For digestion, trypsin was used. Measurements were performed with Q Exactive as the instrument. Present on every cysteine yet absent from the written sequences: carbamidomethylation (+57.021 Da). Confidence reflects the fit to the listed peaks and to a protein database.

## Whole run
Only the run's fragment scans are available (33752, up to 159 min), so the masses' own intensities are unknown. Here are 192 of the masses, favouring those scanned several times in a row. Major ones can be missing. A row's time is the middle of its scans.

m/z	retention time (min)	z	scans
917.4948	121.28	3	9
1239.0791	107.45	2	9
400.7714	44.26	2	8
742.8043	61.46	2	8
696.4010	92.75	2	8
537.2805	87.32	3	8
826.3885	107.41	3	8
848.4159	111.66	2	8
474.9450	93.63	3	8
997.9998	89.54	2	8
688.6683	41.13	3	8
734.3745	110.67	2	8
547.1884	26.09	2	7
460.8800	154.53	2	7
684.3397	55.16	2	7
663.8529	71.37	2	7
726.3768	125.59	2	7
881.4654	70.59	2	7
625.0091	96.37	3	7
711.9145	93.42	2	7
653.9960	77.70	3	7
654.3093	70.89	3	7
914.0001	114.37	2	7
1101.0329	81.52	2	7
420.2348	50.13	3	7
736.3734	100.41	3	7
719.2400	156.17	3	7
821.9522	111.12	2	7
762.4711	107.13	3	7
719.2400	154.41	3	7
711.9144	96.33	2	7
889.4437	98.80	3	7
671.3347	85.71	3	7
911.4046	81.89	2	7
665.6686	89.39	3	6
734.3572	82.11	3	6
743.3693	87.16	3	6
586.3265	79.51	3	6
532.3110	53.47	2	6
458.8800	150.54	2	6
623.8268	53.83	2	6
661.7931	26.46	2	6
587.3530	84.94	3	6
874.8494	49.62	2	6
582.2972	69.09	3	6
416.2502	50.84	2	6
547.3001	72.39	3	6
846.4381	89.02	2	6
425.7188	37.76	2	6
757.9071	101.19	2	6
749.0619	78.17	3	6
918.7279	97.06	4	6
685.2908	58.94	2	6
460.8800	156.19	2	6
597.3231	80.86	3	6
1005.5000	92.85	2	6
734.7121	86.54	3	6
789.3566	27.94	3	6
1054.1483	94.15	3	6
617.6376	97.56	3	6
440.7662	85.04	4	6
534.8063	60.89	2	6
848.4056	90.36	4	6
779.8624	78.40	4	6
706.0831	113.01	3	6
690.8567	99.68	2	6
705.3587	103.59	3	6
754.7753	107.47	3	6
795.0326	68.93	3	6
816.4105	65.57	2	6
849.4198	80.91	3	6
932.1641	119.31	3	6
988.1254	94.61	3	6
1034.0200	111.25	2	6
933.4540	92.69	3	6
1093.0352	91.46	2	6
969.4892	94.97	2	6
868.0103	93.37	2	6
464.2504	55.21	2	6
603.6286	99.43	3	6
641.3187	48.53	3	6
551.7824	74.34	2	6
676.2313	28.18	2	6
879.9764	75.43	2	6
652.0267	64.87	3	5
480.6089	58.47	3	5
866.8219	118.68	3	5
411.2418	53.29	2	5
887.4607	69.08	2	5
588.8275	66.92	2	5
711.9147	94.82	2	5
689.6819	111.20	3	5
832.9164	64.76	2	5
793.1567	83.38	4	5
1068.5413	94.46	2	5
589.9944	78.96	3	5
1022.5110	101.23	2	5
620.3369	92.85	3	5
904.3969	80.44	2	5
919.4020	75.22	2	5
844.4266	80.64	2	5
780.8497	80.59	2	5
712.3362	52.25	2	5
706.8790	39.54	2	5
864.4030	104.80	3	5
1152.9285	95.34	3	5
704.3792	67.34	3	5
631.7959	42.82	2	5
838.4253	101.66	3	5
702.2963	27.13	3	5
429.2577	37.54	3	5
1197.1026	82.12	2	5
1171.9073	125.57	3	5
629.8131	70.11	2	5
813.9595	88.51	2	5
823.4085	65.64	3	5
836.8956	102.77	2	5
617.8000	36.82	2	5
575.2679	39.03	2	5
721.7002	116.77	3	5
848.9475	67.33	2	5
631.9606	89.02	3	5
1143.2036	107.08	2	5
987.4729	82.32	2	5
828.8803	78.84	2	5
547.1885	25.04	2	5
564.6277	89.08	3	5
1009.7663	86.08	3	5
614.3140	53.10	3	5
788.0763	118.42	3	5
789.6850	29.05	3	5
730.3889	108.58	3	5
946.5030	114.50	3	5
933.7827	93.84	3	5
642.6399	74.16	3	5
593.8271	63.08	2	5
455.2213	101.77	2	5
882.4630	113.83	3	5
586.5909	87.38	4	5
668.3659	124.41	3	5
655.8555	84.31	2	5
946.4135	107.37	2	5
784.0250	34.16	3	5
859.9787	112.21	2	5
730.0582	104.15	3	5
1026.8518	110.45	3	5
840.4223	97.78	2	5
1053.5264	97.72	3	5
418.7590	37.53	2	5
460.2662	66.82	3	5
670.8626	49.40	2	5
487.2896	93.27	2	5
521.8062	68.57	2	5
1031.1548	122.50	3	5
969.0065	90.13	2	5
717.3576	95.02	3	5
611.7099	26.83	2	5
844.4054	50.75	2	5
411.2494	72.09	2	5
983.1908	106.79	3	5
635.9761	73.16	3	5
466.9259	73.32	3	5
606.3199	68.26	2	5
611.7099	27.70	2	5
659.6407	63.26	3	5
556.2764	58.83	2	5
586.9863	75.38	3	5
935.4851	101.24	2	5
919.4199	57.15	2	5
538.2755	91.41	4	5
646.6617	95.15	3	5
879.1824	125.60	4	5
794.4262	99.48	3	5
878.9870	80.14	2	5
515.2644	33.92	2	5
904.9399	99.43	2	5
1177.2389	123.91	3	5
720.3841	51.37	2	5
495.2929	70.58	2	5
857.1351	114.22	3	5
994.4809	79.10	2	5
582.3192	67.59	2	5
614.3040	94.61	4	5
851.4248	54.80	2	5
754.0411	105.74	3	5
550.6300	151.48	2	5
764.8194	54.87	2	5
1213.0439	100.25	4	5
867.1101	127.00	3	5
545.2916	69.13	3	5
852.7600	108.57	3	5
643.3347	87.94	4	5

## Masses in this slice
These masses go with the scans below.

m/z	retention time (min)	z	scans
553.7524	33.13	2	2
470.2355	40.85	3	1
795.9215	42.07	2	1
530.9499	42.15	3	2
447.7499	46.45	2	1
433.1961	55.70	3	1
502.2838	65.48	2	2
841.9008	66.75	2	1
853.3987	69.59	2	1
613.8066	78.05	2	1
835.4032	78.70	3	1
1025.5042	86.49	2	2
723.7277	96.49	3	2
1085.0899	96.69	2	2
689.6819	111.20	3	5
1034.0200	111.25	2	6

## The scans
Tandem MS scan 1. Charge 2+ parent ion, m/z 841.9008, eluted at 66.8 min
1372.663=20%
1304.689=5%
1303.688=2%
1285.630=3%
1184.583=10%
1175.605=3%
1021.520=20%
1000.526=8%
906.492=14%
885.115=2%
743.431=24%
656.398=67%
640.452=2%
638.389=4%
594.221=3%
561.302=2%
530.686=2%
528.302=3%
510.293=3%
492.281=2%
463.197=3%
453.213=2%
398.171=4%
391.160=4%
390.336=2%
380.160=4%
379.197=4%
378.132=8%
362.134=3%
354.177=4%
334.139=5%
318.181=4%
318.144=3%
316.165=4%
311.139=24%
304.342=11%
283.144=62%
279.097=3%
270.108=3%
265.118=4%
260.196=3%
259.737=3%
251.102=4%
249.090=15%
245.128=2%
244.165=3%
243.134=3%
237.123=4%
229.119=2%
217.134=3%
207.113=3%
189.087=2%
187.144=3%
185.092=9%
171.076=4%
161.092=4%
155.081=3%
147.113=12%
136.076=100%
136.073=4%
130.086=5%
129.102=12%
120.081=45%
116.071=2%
Explained peaks: 147.113 -> y1 +K, 260.196 -> y2 +I, 656.398 -> y6, 743.431 -> y7 +S, 906.492 -> y8 +Y, 1021.520 -> y9 +D, 1184.583 -> y10 +Y, 1285.630 -> y11 +T, 1372.663 -> y12 +S, 311.139 -> b2 +YF, 398.171 -> b3 +S, 129.102 -> y1-H2O, 130.086 -> y1-NH3, 638.389 -> y6-H2O, 380.160 -> b3-H2O, 283.144 -> a2, 161.092 -> int ST-CO, 171.076 -> int ST-H2O, 185.092 -> int SP, 189.087 -> int ST, 237.123 -> int TY-CO, 251.102 -> int YS, 265.118 -> int TY, 279.097 -> int YD, 510.293 -> int PPTTI, 120.081 -> imm. F, 136.076 -> imm. Y
Ranked matches:
1. YFSTYDYSPPTTIK [0.99]

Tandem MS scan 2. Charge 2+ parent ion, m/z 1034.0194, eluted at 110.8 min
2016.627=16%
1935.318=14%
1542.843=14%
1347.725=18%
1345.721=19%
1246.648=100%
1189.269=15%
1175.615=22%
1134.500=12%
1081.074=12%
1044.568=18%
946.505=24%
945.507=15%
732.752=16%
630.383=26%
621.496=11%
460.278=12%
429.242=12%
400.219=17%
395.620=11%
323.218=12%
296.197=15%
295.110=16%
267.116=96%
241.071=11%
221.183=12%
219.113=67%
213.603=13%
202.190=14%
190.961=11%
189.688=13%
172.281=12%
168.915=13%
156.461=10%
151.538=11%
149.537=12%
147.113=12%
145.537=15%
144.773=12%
Explained peaks: 147.113 -> y1 +K, 460.278 -> y4 +DVV, 630.383 -> y6 +GL, 945.507 -> y8 +WE, 1044.568 -> y9 +V, 1175.615 -> y10 +M, 1246.648 -> y11 +A, 1345.721 -> y12 +V, 295.110 -> b2 +YM, 267.116 -> a2, 296.197 -> int PVV
Ranked matches:
1. YMSSGPVVAMVWEGLDVVK [0.99]

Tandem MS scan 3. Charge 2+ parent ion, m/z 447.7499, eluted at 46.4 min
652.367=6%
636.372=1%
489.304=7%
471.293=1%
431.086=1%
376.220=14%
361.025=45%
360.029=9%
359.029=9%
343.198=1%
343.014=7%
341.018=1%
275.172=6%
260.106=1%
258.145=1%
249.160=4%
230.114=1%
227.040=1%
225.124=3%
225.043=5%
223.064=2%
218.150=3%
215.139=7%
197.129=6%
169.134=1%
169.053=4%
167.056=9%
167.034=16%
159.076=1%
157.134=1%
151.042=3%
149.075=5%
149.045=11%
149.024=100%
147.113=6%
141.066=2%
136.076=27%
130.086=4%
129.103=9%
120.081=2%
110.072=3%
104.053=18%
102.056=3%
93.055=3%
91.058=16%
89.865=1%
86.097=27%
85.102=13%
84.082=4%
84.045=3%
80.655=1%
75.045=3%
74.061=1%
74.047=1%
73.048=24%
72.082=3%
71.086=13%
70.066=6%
Explained peaks: 147.113 -> y1 +K, 218.150 -> y2 +A, 275.172 -> y3 +G, 376.220 -> y4 +T, 489.304 -> y5 +L, 652.367 -> y6 +Y, 129.103 -> y1-H2O, 130.086 -> y1-NH3, 258.145 -> y3-NH3, 471.293 -> y5-H2O, 225.124 -> b2-H2O, 102.056 -> a1, 215.139 -> a2, 230.114 -> int TGA, 343.198 -> int LTGA, 74.061 -> imm. T, 84.045 -> imm. E-H2O, 84.082 -> imm. K-NH3, 86.097 -> imm. L/I, 136.076 -> imm. Y
Ranked matches:
1. ELYLTGAK [0.99]

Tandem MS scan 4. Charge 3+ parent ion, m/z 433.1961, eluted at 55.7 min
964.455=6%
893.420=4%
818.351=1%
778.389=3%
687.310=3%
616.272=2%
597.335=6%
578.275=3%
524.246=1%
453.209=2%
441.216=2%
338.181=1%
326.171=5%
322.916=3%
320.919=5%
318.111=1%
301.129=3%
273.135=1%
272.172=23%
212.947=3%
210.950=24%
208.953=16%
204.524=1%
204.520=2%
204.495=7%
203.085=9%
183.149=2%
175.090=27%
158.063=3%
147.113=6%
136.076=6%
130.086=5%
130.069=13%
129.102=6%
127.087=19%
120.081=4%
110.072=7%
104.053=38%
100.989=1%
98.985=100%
Explained peaks: 147.113 -> y1 +K, 441.216 -> y3 +YM, 578.275 -> y4 +H, 778.389 -> y6 +SL, 893.420 -> y7 +D, 964.455 -> y8 +A, 203.085 -> b2 +MA, 129.102 -> y1-H2O, 130.086 -> y1-NH3, 175.090 -> a2, 318.111 -> int MAD, 338.181 -> int SLH, 453.209 -> int DSLH, 104.053 -> imm. M, 110.072 -> imm. H, 136.076 -> imm. Y
Ranked matches:
1. MAMADSLHYMK [0.99]

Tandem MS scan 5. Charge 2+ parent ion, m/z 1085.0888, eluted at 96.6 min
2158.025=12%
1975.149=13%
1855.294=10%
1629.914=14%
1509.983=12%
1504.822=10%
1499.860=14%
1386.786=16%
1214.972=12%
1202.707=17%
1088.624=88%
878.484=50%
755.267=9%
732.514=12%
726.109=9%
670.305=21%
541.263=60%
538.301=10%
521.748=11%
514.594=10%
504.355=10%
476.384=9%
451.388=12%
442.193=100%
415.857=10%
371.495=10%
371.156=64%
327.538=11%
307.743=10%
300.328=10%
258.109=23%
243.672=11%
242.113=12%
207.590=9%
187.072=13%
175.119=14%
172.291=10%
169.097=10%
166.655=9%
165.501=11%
Explained peaks: 175.119 -> y1 +R, 878.484 -> y7, 1088.624 -> y9 +PI, 1386.786 -> y12 +GQL, 1499.860 -> y13 +L, 242.113 -> b3 +[+42.0106]-AAG, 371.156 -> b4 +E, 442.193 -> b5 +A, 541.263 -> b6 +V, 670.305 -> b7 +E, 187.072 -> int GE, 258.109 -> int AGE
Ranked matches:
1. [+42.0106]-AAGEAVELGQLPIPHLENLR [0.90]

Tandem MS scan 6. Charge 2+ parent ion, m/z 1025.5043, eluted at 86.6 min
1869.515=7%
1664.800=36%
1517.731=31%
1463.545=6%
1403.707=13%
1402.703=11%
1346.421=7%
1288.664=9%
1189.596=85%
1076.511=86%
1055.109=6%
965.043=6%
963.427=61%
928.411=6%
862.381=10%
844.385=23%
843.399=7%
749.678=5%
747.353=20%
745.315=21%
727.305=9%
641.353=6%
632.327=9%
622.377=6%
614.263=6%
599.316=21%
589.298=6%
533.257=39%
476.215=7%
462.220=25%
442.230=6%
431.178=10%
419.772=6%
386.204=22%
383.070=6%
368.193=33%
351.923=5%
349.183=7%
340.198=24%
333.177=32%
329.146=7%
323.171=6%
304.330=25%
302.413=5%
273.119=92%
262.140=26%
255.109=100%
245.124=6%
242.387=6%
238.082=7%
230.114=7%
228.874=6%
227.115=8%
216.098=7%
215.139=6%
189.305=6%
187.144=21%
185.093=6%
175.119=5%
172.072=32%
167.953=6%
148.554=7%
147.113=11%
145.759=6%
Explained peaks: 533.257 -> y5, 632.327 -> y6 +V, 747.353 -> y7 +D, 862.381 -> y8 +D, 963.427 -> y9 +T, 1076.511 -> y10 +I, 1189.596 -> y11 +I, 1288.664 -> y12 +V, 1402.703 -> y13 +N, 1664.800 -> y15 +FD, 172.072 -> b2 +GN, 273.119 -> b3 +T, 386.204 -> b4 +I, 255.109 -> b3-H2O, 368.193 -> b4-H2O, 745.315 -> b7-NH3, 843.399 -> b8-H2O, 844.385 -> b8-NH3, 245.124 -> a3, 187.144 -> int TI-CO, 215.139 -> int TI, 216.098 -> int NT, 329.146 -> int DNV, 431.178 -> int TDDV, 442.230 -> int DNVI, 476.215 -> int FDNV, 1403.707 -> y13 iso1
Ranked matches:
1. GNTIFDNVIITDDVKEADA [0.99]

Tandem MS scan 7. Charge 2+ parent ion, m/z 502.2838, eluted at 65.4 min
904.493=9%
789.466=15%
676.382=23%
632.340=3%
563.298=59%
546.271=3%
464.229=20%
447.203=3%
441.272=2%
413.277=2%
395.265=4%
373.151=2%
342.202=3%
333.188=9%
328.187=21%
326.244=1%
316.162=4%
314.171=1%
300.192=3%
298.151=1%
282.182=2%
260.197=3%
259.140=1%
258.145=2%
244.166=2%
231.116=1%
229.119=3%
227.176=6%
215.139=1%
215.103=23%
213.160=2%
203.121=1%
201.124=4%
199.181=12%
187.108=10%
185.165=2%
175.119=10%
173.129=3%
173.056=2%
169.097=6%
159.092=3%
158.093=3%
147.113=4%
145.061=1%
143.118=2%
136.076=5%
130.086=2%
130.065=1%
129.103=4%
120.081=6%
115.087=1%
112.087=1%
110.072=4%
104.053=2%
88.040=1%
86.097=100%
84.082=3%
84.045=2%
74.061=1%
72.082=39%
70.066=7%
Explained peaks: 175.119 -> y1 +R, 333.188 -> y3 +GT, 464.229 -> y4 +M, 563.298 -> y5 +V, 676.382 -> y6 +I, 789.466 -> y7 +L, 904.493 -> y8 +D, 215.103 -> b2 +VD, 328.187 -> b3 +L, 441.272 -> b4 +I, 158.093 -> y1-NH3, 259.140 -> y2-NH3, 316.162 -> y3-NH3, 447.203 -> y4-NH3, 546.271 -> y5-NH3, 187.108 -> a2, 300.192 -> a3, 413.277 -> a4, 185.165 -> int IV-CO, 199.181 -> int LI-CO, 201.124 -> int DL-CO, 203.121 -> int VM-CO, 213.160 -> int IV, 227.176 -> int LI, 229.119 -> int DL, 231.116 -> int VM, 326.244 -> int LIV, 342.202 -> int DLI, 72.082 -> imm. V, 74.061 -> imm. T, 86.097 -> imm. L/I, 88.040 -> imm. D, 104.053 -> imm. M, 112.087 -> imm. R-NH3
Ranked matches:
1. VDLIVMGTR [0.99]

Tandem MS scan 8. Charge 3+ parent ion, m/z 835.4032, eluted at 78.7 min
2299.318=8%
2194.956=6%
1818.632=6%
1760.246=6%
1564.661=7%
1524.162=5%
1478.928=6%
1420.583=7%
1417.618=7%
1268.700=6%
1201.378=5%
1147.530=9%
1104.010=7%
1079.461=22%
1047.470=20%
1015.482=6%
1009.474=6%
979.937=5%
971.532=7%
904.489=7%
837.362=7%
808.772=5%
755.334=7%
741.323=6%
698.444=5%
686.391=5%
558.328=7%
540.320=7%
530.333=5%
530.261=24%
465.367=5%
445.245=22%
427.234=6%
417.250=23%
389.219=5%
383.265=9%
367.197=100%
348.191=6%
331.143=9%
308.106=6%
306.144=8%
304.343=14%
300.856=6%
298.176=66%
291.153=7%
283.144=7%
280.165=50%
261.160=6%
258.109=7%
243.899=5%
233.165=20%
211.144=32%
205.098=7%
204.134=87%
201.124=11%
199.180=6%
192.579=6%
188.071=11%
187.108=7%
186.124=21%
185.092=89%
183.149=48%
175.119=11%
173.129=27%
Explained peaks: 204.134 -> y2 +GK, 367.197 -> y3 +Y, 530.261 -> y4 +Y, 837.362 -> y6 +CF, 1079.461 -> y8 +NQ, 1420.583 -> y11 +PED, 1047.470 -> y16²⁺, 1104.010 -> y17²⁺ +L, 1147.530 -> y18²⁺ +S, 211.144 -> b2 +IP, 298.176 -> b3 +S, 558.328 -> b5 +LF, 186.124 -> y2-H2O, 187.108 -> y2-NH3, 280.165 -> b3-H2O, 540.320 -> b5-H2O, 183.149 -> a2, 530.333 -> a5, 173.129 -> int SL-CO, 185.092 -> int PS, 201.124 -> int SL, 233.165 -> int LF-CO, 258.109 -> int QE, 261.160 -> int LF, 308.106 -> int CF, 348.191 -> int SLF, 389.219 -> int FLQ, 445.245 -> int PSLF, 686.391 -> int PSLFLQ
Ranked matches:
1. IPSLFLQERPEDNQCFYYGK [0.99]

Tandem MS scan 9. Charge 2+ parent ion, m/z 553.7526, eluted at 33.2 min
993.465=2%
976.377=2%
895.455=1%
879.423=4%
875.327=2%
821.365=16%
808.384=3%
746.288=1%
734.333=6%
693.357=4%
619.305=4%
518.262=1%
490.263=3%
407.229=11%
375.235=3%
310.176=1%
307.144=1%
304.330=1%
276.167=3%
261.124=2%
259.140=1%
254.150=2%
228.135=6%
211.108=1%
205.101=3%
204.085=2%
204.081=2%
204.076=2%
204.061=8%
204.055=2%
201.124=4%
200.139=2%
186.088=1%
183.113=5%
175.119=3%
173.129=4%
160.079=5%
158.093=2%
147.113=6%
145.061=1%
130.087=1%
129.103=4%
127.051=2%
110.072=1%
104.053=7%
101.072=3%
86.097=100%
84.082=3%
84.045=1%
Explained peaks: 175.119 -> y1 +R, 276.167 -> y2 +T, 375.235 -> y3 +V, 490.263 -> y4 +D, 619.305 -> y5 +E, 734.333 -> y6 +D, 821.365 -> y7 +S, 158.093 -> y1-NH3, 259.140 -> y2-NH3, 145.061 -> a2, 173.129 -> int IS-CO, 183.113 -> int IS-H2O, 201.124 -> int IS, 84.045 -> imm. E-H2O, 86.097 -> imm. L/I
Ranked matches:
1. GDISDEDVTR [0.99]
Probable second peptide in the scan: INADSAQPYK, 2+, precursor 553.78. Ions: 147.113 -> y1, 228.135 -> b2, 310.176 -> y2, 407.229 -> y3, 693.357 -> y6, 808.384 -> y7, 879.423 -> y8, 993.465 -> y9

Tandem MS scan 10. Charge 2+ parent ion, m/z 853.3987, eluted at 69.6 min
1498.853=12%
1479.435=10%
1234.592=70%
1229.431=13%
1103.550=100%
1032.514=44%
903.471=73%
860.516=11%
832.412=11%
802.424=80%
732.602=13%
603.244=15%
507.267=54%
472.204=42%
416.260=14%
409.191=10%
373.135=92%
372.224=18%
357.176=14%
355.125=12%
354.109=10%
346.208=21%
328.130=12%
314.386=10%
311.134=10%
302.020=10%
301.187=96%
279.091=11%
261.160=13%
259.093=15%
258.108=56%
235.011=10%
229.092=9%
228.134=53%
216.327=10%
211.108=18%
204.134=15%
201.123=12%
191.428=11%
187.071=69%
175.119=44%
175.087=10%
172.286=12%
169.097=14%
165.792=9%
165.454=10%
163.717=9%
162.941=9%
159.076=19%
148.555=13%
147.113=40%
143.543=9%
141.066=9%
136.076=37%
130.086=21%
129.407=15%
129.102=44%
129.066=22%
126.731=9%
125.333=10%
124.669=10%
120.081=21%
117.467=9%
Explained peaks: 175.119 -> y1 +R, 416.260 -> y3 +QL, 802.424 -> y7, 903.471 -> y8 +T, 1032.514 -> y9 +E, 1103.550 -> y10 +A, 1234.592 -> y11 +M, 187.071 -> b2 +DA, 258.108 -> b3 +A, 373.135 -> b4 +D, 472.204 -> b5 +V, 603.244 -> b6 +M, 355.125 -> b4-H2O, 159.076 -> a2, 357.176 -> int AADV
Ranked matches:
1. DAADVMAETPSAMQLR [0.99]

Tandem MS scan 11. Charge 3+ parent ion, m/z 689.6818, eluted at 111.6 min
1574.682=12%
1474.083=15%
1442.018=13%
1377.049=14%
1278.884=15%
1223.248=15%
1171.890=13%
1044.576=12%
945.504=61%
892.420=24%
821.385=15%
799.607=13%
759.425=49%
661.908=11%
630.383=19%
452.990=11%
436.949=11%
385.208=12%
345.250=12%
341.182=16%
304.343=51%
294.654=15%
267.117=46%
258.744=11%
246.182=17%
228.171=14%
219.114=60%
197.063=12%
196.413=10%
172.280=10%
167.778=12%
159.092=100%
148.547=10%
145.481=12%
Same neutral mass as scan 2, at another charge. Shared peaks include scan 2's y6, y8 and y9.
Explained peaks: 246.182 -> y2 +VK, 345.250 -> y3 +V, 630.383 -> y6 +GLD, 759.425 -> y7 +E, 945.504 -> y8 +W, 1044.576 -> y9 +V, 821.385 -> b8, 892.420 -> b9 +A, 228.171 -> y2-H2O, 267.117 -> a2, 341.182 -> int SGPV, 385.208 -> int GLDV, 159.092 -> imm. W
Ranked matches:
1. YMSSGPVVAMVWEGLDVVK [0.90]

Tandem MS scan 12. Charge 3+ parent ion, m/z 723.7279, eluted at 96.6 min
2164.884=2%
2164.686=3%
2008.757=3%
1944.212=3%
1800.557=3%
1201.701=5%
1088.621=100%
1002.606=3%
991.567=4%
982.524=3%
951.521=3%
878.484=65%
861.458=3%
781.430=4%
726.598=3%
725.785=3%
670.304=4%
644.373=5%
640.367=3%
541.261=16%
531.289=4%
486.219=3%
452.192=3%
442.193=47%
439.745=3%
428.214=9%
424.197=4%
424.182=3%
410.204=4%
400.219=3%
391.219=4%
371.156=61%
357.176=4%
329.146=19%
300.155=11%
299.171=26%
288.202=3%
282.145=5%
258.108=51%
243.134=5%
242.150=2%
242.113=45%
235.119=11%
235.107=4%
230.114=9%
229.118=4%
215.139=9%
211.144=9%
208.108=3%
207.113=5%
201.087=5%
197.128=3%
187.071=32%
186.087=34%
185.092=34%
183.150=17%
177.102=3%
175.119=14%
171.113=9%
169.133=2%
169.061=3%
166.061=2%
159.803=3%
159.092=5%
The same neutral mass as scan 5, in a different charge state and at about the same time. The peaks in common include scan 5's b3, b4, b5, b6, b7, y1, y7 and y9.
Explained peaks: 175.119 -> y1 +R, 288.202 -> y2 +L, 531.289 -> y4 +EN, 644.373 -> y5 +L, 781.430 -> y6 +H, 391.219 -> y6²⁺, 878.484 -> y7 +P, 439.745 -> y7²⁺, 991.567 -> y8 +I, 1088.621 -> y9 +P, 1201.701 -> y10 +L, 185.092 -> b2 +[+42.0106]-AA, 242.113 -> b3 +G, 371.156 -> b4 +E, 442.193 -> b5 +A, 541.261 -> b6 +V, 670.304 -> b7 +E, 861.458 -> y7-NH3, 424.182 -> b5-H2O, 169.061 -> int GE-H2O, 171.113 -> int AV, 183.150 -> int LP-CO, 186.087 -> int GQ, 187.071 -> int GE, 201.087 -> int EA, 211.144 -> int LP, 215.139 -> int EL-CO, 229.118 -> int VE, 235.119 -> int PH, 242.150 -> int QL, 243.134 -> int EL, 258.108 -> int AGE, 282.145 -> int EAV-H2O, 299.171 -> int LGQ, 300.155 -> int EAV, 329.146 -> int AGEA, 357.176 -> int LEN, 428.214 -> int ELGQ
Ranked matches:
1. [+42.0106]-AAGEAVELGQLPIPHLENLR [0.99]

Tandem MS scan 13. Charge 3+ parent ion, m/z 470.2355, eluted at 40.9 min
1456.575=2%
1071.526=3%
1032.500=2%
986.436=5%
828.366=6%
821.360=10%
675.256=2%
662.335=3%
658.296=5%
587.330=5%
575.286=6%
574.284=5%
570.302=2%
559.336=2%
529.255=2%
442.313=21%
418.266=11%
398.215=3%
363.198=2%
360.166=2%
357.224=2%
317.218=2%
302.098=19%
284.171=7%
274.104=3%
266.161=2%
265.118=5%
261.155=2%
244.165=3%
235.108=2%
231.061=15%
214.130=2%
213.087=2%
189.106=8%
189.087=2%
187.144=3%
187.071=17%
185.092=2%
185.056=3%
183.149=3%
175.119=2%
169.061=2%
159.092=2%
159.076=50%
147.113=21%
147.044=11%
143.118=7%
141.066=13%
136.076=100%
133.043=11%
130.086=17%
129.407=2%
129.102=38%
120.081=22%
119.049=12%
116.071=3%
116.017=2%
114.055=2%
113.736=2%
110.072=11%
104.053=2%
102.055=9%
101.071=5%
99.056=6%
Explained peaks: 147.113 -> y1 +K, 317.218 -> y3 +GI, 418.266 -> y4 +T, 662.335 -> y6 +ED, 1032.500 -> y9 +PLC, 587.330 -> b5, 129.102 -> y1-H2O, 130.086 -> y1-NH3, 360.166 -> b3-NH3, 570.302 -> b5-NH3, 559.336 -> a5, 274.104 -> int DTG, 102.055 -> imm. E, 133.043 -> imm. C(cam), 136.076 -> imm. Y
Ranked matches:
1. YGRPLCEDTGIK [0.99]
Probable second peptide in the scan: DADDAVYEMNHK, 3+, precursor 469.87. Ions: 187.071 -> b2, 284.171 -> y2, 302.098 -> b3, 398.215 -> y3, 529.255 -> y4, 658.296 -> y5, 821.360 -> y6

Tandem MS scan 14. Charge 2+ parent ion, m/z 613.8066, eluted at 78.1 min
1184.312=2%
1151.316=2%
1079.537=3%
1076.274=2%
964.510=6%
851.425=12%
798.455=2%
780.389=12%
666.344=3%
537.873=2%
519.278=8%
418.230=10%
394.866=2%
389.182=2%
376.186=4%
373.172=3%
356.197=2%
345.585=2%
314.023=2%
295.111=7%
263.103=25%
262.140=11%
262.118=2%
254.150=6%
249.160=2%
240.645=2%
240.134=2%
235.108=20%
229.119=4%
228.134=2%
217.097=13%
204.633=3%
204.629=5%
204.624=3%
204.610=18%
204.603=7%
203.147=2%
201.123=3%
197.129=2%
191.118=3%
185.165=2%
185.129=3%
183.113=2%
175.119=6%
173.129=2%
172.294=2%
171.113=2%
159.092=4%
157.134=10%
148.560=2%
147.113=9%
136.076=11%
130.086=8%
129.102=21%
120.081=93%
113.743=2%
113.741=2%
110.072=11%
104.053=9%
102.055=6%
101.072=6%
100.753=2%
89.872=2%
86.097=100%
Explained peaks: 147.113 -> y1 +K, 262.140 -> y2 +D, 418.230 -> y4 +GV, 519.278 -> y5 +T, 666.344 -> y6 +F, 780.389 -> y7 +N, 851.425 -> y8 +A, 964.510 -> y9 +L, 1079.537 -> y10 +D, 263.103 -> b2 +FD, 376.186 -> b3 +L, 129.102 -> y1-H2O, 130.086 -> y1-NH3, 235.108 -> a2, 157.134 -> int LA-CO, 185.129 -> int LA, 201.123 -> int DL-CO, 229.119 -> int DL, 262.118 -> int NF, 373.172 -> int TGVD, 86.097 -> imm. L/I, 120.081 -> imm. F
Ranked matches:
1. FDLANFTGVDK [0.99]

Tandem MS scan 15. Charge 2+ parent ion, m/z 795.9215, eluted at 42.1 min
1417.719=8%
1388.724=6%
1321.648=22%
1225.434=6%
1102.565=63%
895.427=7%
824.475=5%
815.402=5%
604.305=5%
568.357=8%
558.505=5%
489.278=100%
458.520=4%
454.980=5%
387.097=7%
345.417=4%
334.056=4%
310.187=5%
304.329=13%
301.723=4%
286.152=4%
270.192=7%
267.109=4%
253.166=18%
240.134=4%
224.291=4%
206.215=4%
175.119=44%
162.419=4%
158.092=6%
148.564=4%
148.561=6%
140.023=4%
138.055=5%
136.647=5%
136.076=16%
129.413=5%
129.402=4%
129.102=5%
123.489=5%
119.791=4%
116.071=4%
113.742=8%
Explained peaks: 175.119 -> y1 +R, 489.278 -> y4 +SQV, 604.305 -> y5 +D, 895.427 -> y7 +QY, 1321.648 -> y11, 270.192 -> b2 +LR, 568.357 -> b5 +GLQ, 824.475 -> b7 +QQ, 1102.565 -> b9 +YD, 158.092 -> y1-NH3, 253.166 -> b2-NH3, 310.187 -> b3-NH3, 136.076 -> imm. Y
Ranked matches:
1. LRGLQQQYDSQVR [0.99]

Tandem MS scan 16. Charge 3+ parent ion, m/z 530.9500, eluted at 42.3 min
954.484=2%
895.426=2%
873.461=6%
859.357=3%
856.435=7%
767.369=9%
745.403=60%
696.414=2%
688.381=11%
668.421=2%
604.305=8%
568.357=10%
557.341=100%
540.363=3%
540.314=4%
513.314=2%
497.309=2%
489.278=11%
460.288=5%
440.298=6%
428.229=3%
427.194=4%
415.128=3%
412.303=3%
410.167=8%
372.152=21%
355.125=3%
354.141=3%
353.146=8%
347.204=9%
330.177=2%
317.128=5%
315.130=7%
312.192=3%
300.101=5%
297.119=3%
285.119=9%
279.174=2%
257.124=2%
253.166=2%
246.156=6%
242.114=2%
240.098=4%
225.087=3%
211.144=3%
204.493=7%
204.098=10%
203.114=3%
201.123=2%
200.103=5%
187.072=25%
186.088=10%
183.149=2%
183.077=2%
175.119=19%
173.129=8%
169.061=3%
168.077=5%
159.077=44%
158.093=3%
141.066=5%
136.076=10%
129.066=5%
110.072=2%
The same neutral mass as scan 15, at another charge and at about the same time. The peaks in common include that scan's b5, y1, y4, y5 and y7.
Explained peaks: 175.119 -> y1 +R, 489.278 -> y4 +SQV, 604.305 -> y5 +D, 767.369 -> y6 +Y, 895.426 -> y7 +Q, 440.298 -> b4, 568.357 -> b5 +Q, 696.414 -> b6 +Q, 158.093 -> y1-NH3, 253.166 -> b2-NH3, 412.303 -> a4, 540.363 -> a5, 668.421 -> a6, 136.076 -> imm. Y
Ranked matches:
1. LRGLQQQYDSQVR [0.90]
Probable second peptide in the scan: DAQGMPLTAR, 2+, precursor 530.27. Ions: 187.072 -> b2, 246.156 -> y2, 315.130 -> b3, 347.204 -> y3, 372.152 -> b4, 460.288 -> y4, 557.341 -> y5, 688.381 -> y6, 745.403 -> y7, 873.461 -> y8

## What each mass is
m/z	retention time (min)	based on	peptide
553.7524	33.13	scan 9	GDISDEDVTR
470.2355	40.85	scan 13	YGRPLCEDTGIK
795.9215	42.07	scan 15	LRGLQQQYDSQVR
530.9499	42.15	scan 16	LRGLQQQYDSQVR
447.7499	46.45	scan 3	ELYLTGAK
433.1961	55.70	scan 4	MAMADSLHYMK
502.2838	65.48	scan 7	VDLIVMGTR
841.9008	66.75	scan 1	YFSTYDYSPPTTIK
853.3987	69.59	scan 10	DAADVMAETPSAMQLR
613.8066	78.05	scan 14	FDLANFTGVDK
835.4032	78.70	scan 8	IPSLFLQERPEDNQCFYYGK
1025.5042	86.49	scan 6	GNTIFDNVIITDDVKEADA
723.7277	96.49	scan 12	[+42.0106]-AAGEAVELGQLPIPHLENLR
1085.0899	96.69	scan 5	[+42.0106]-AAGEAVELGQLPIPHLENLR
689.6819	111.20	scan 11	YMSSGPVVAMVWEGLDVVK
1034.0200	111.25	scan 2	YMSSGPVVAMVWEGLDVVK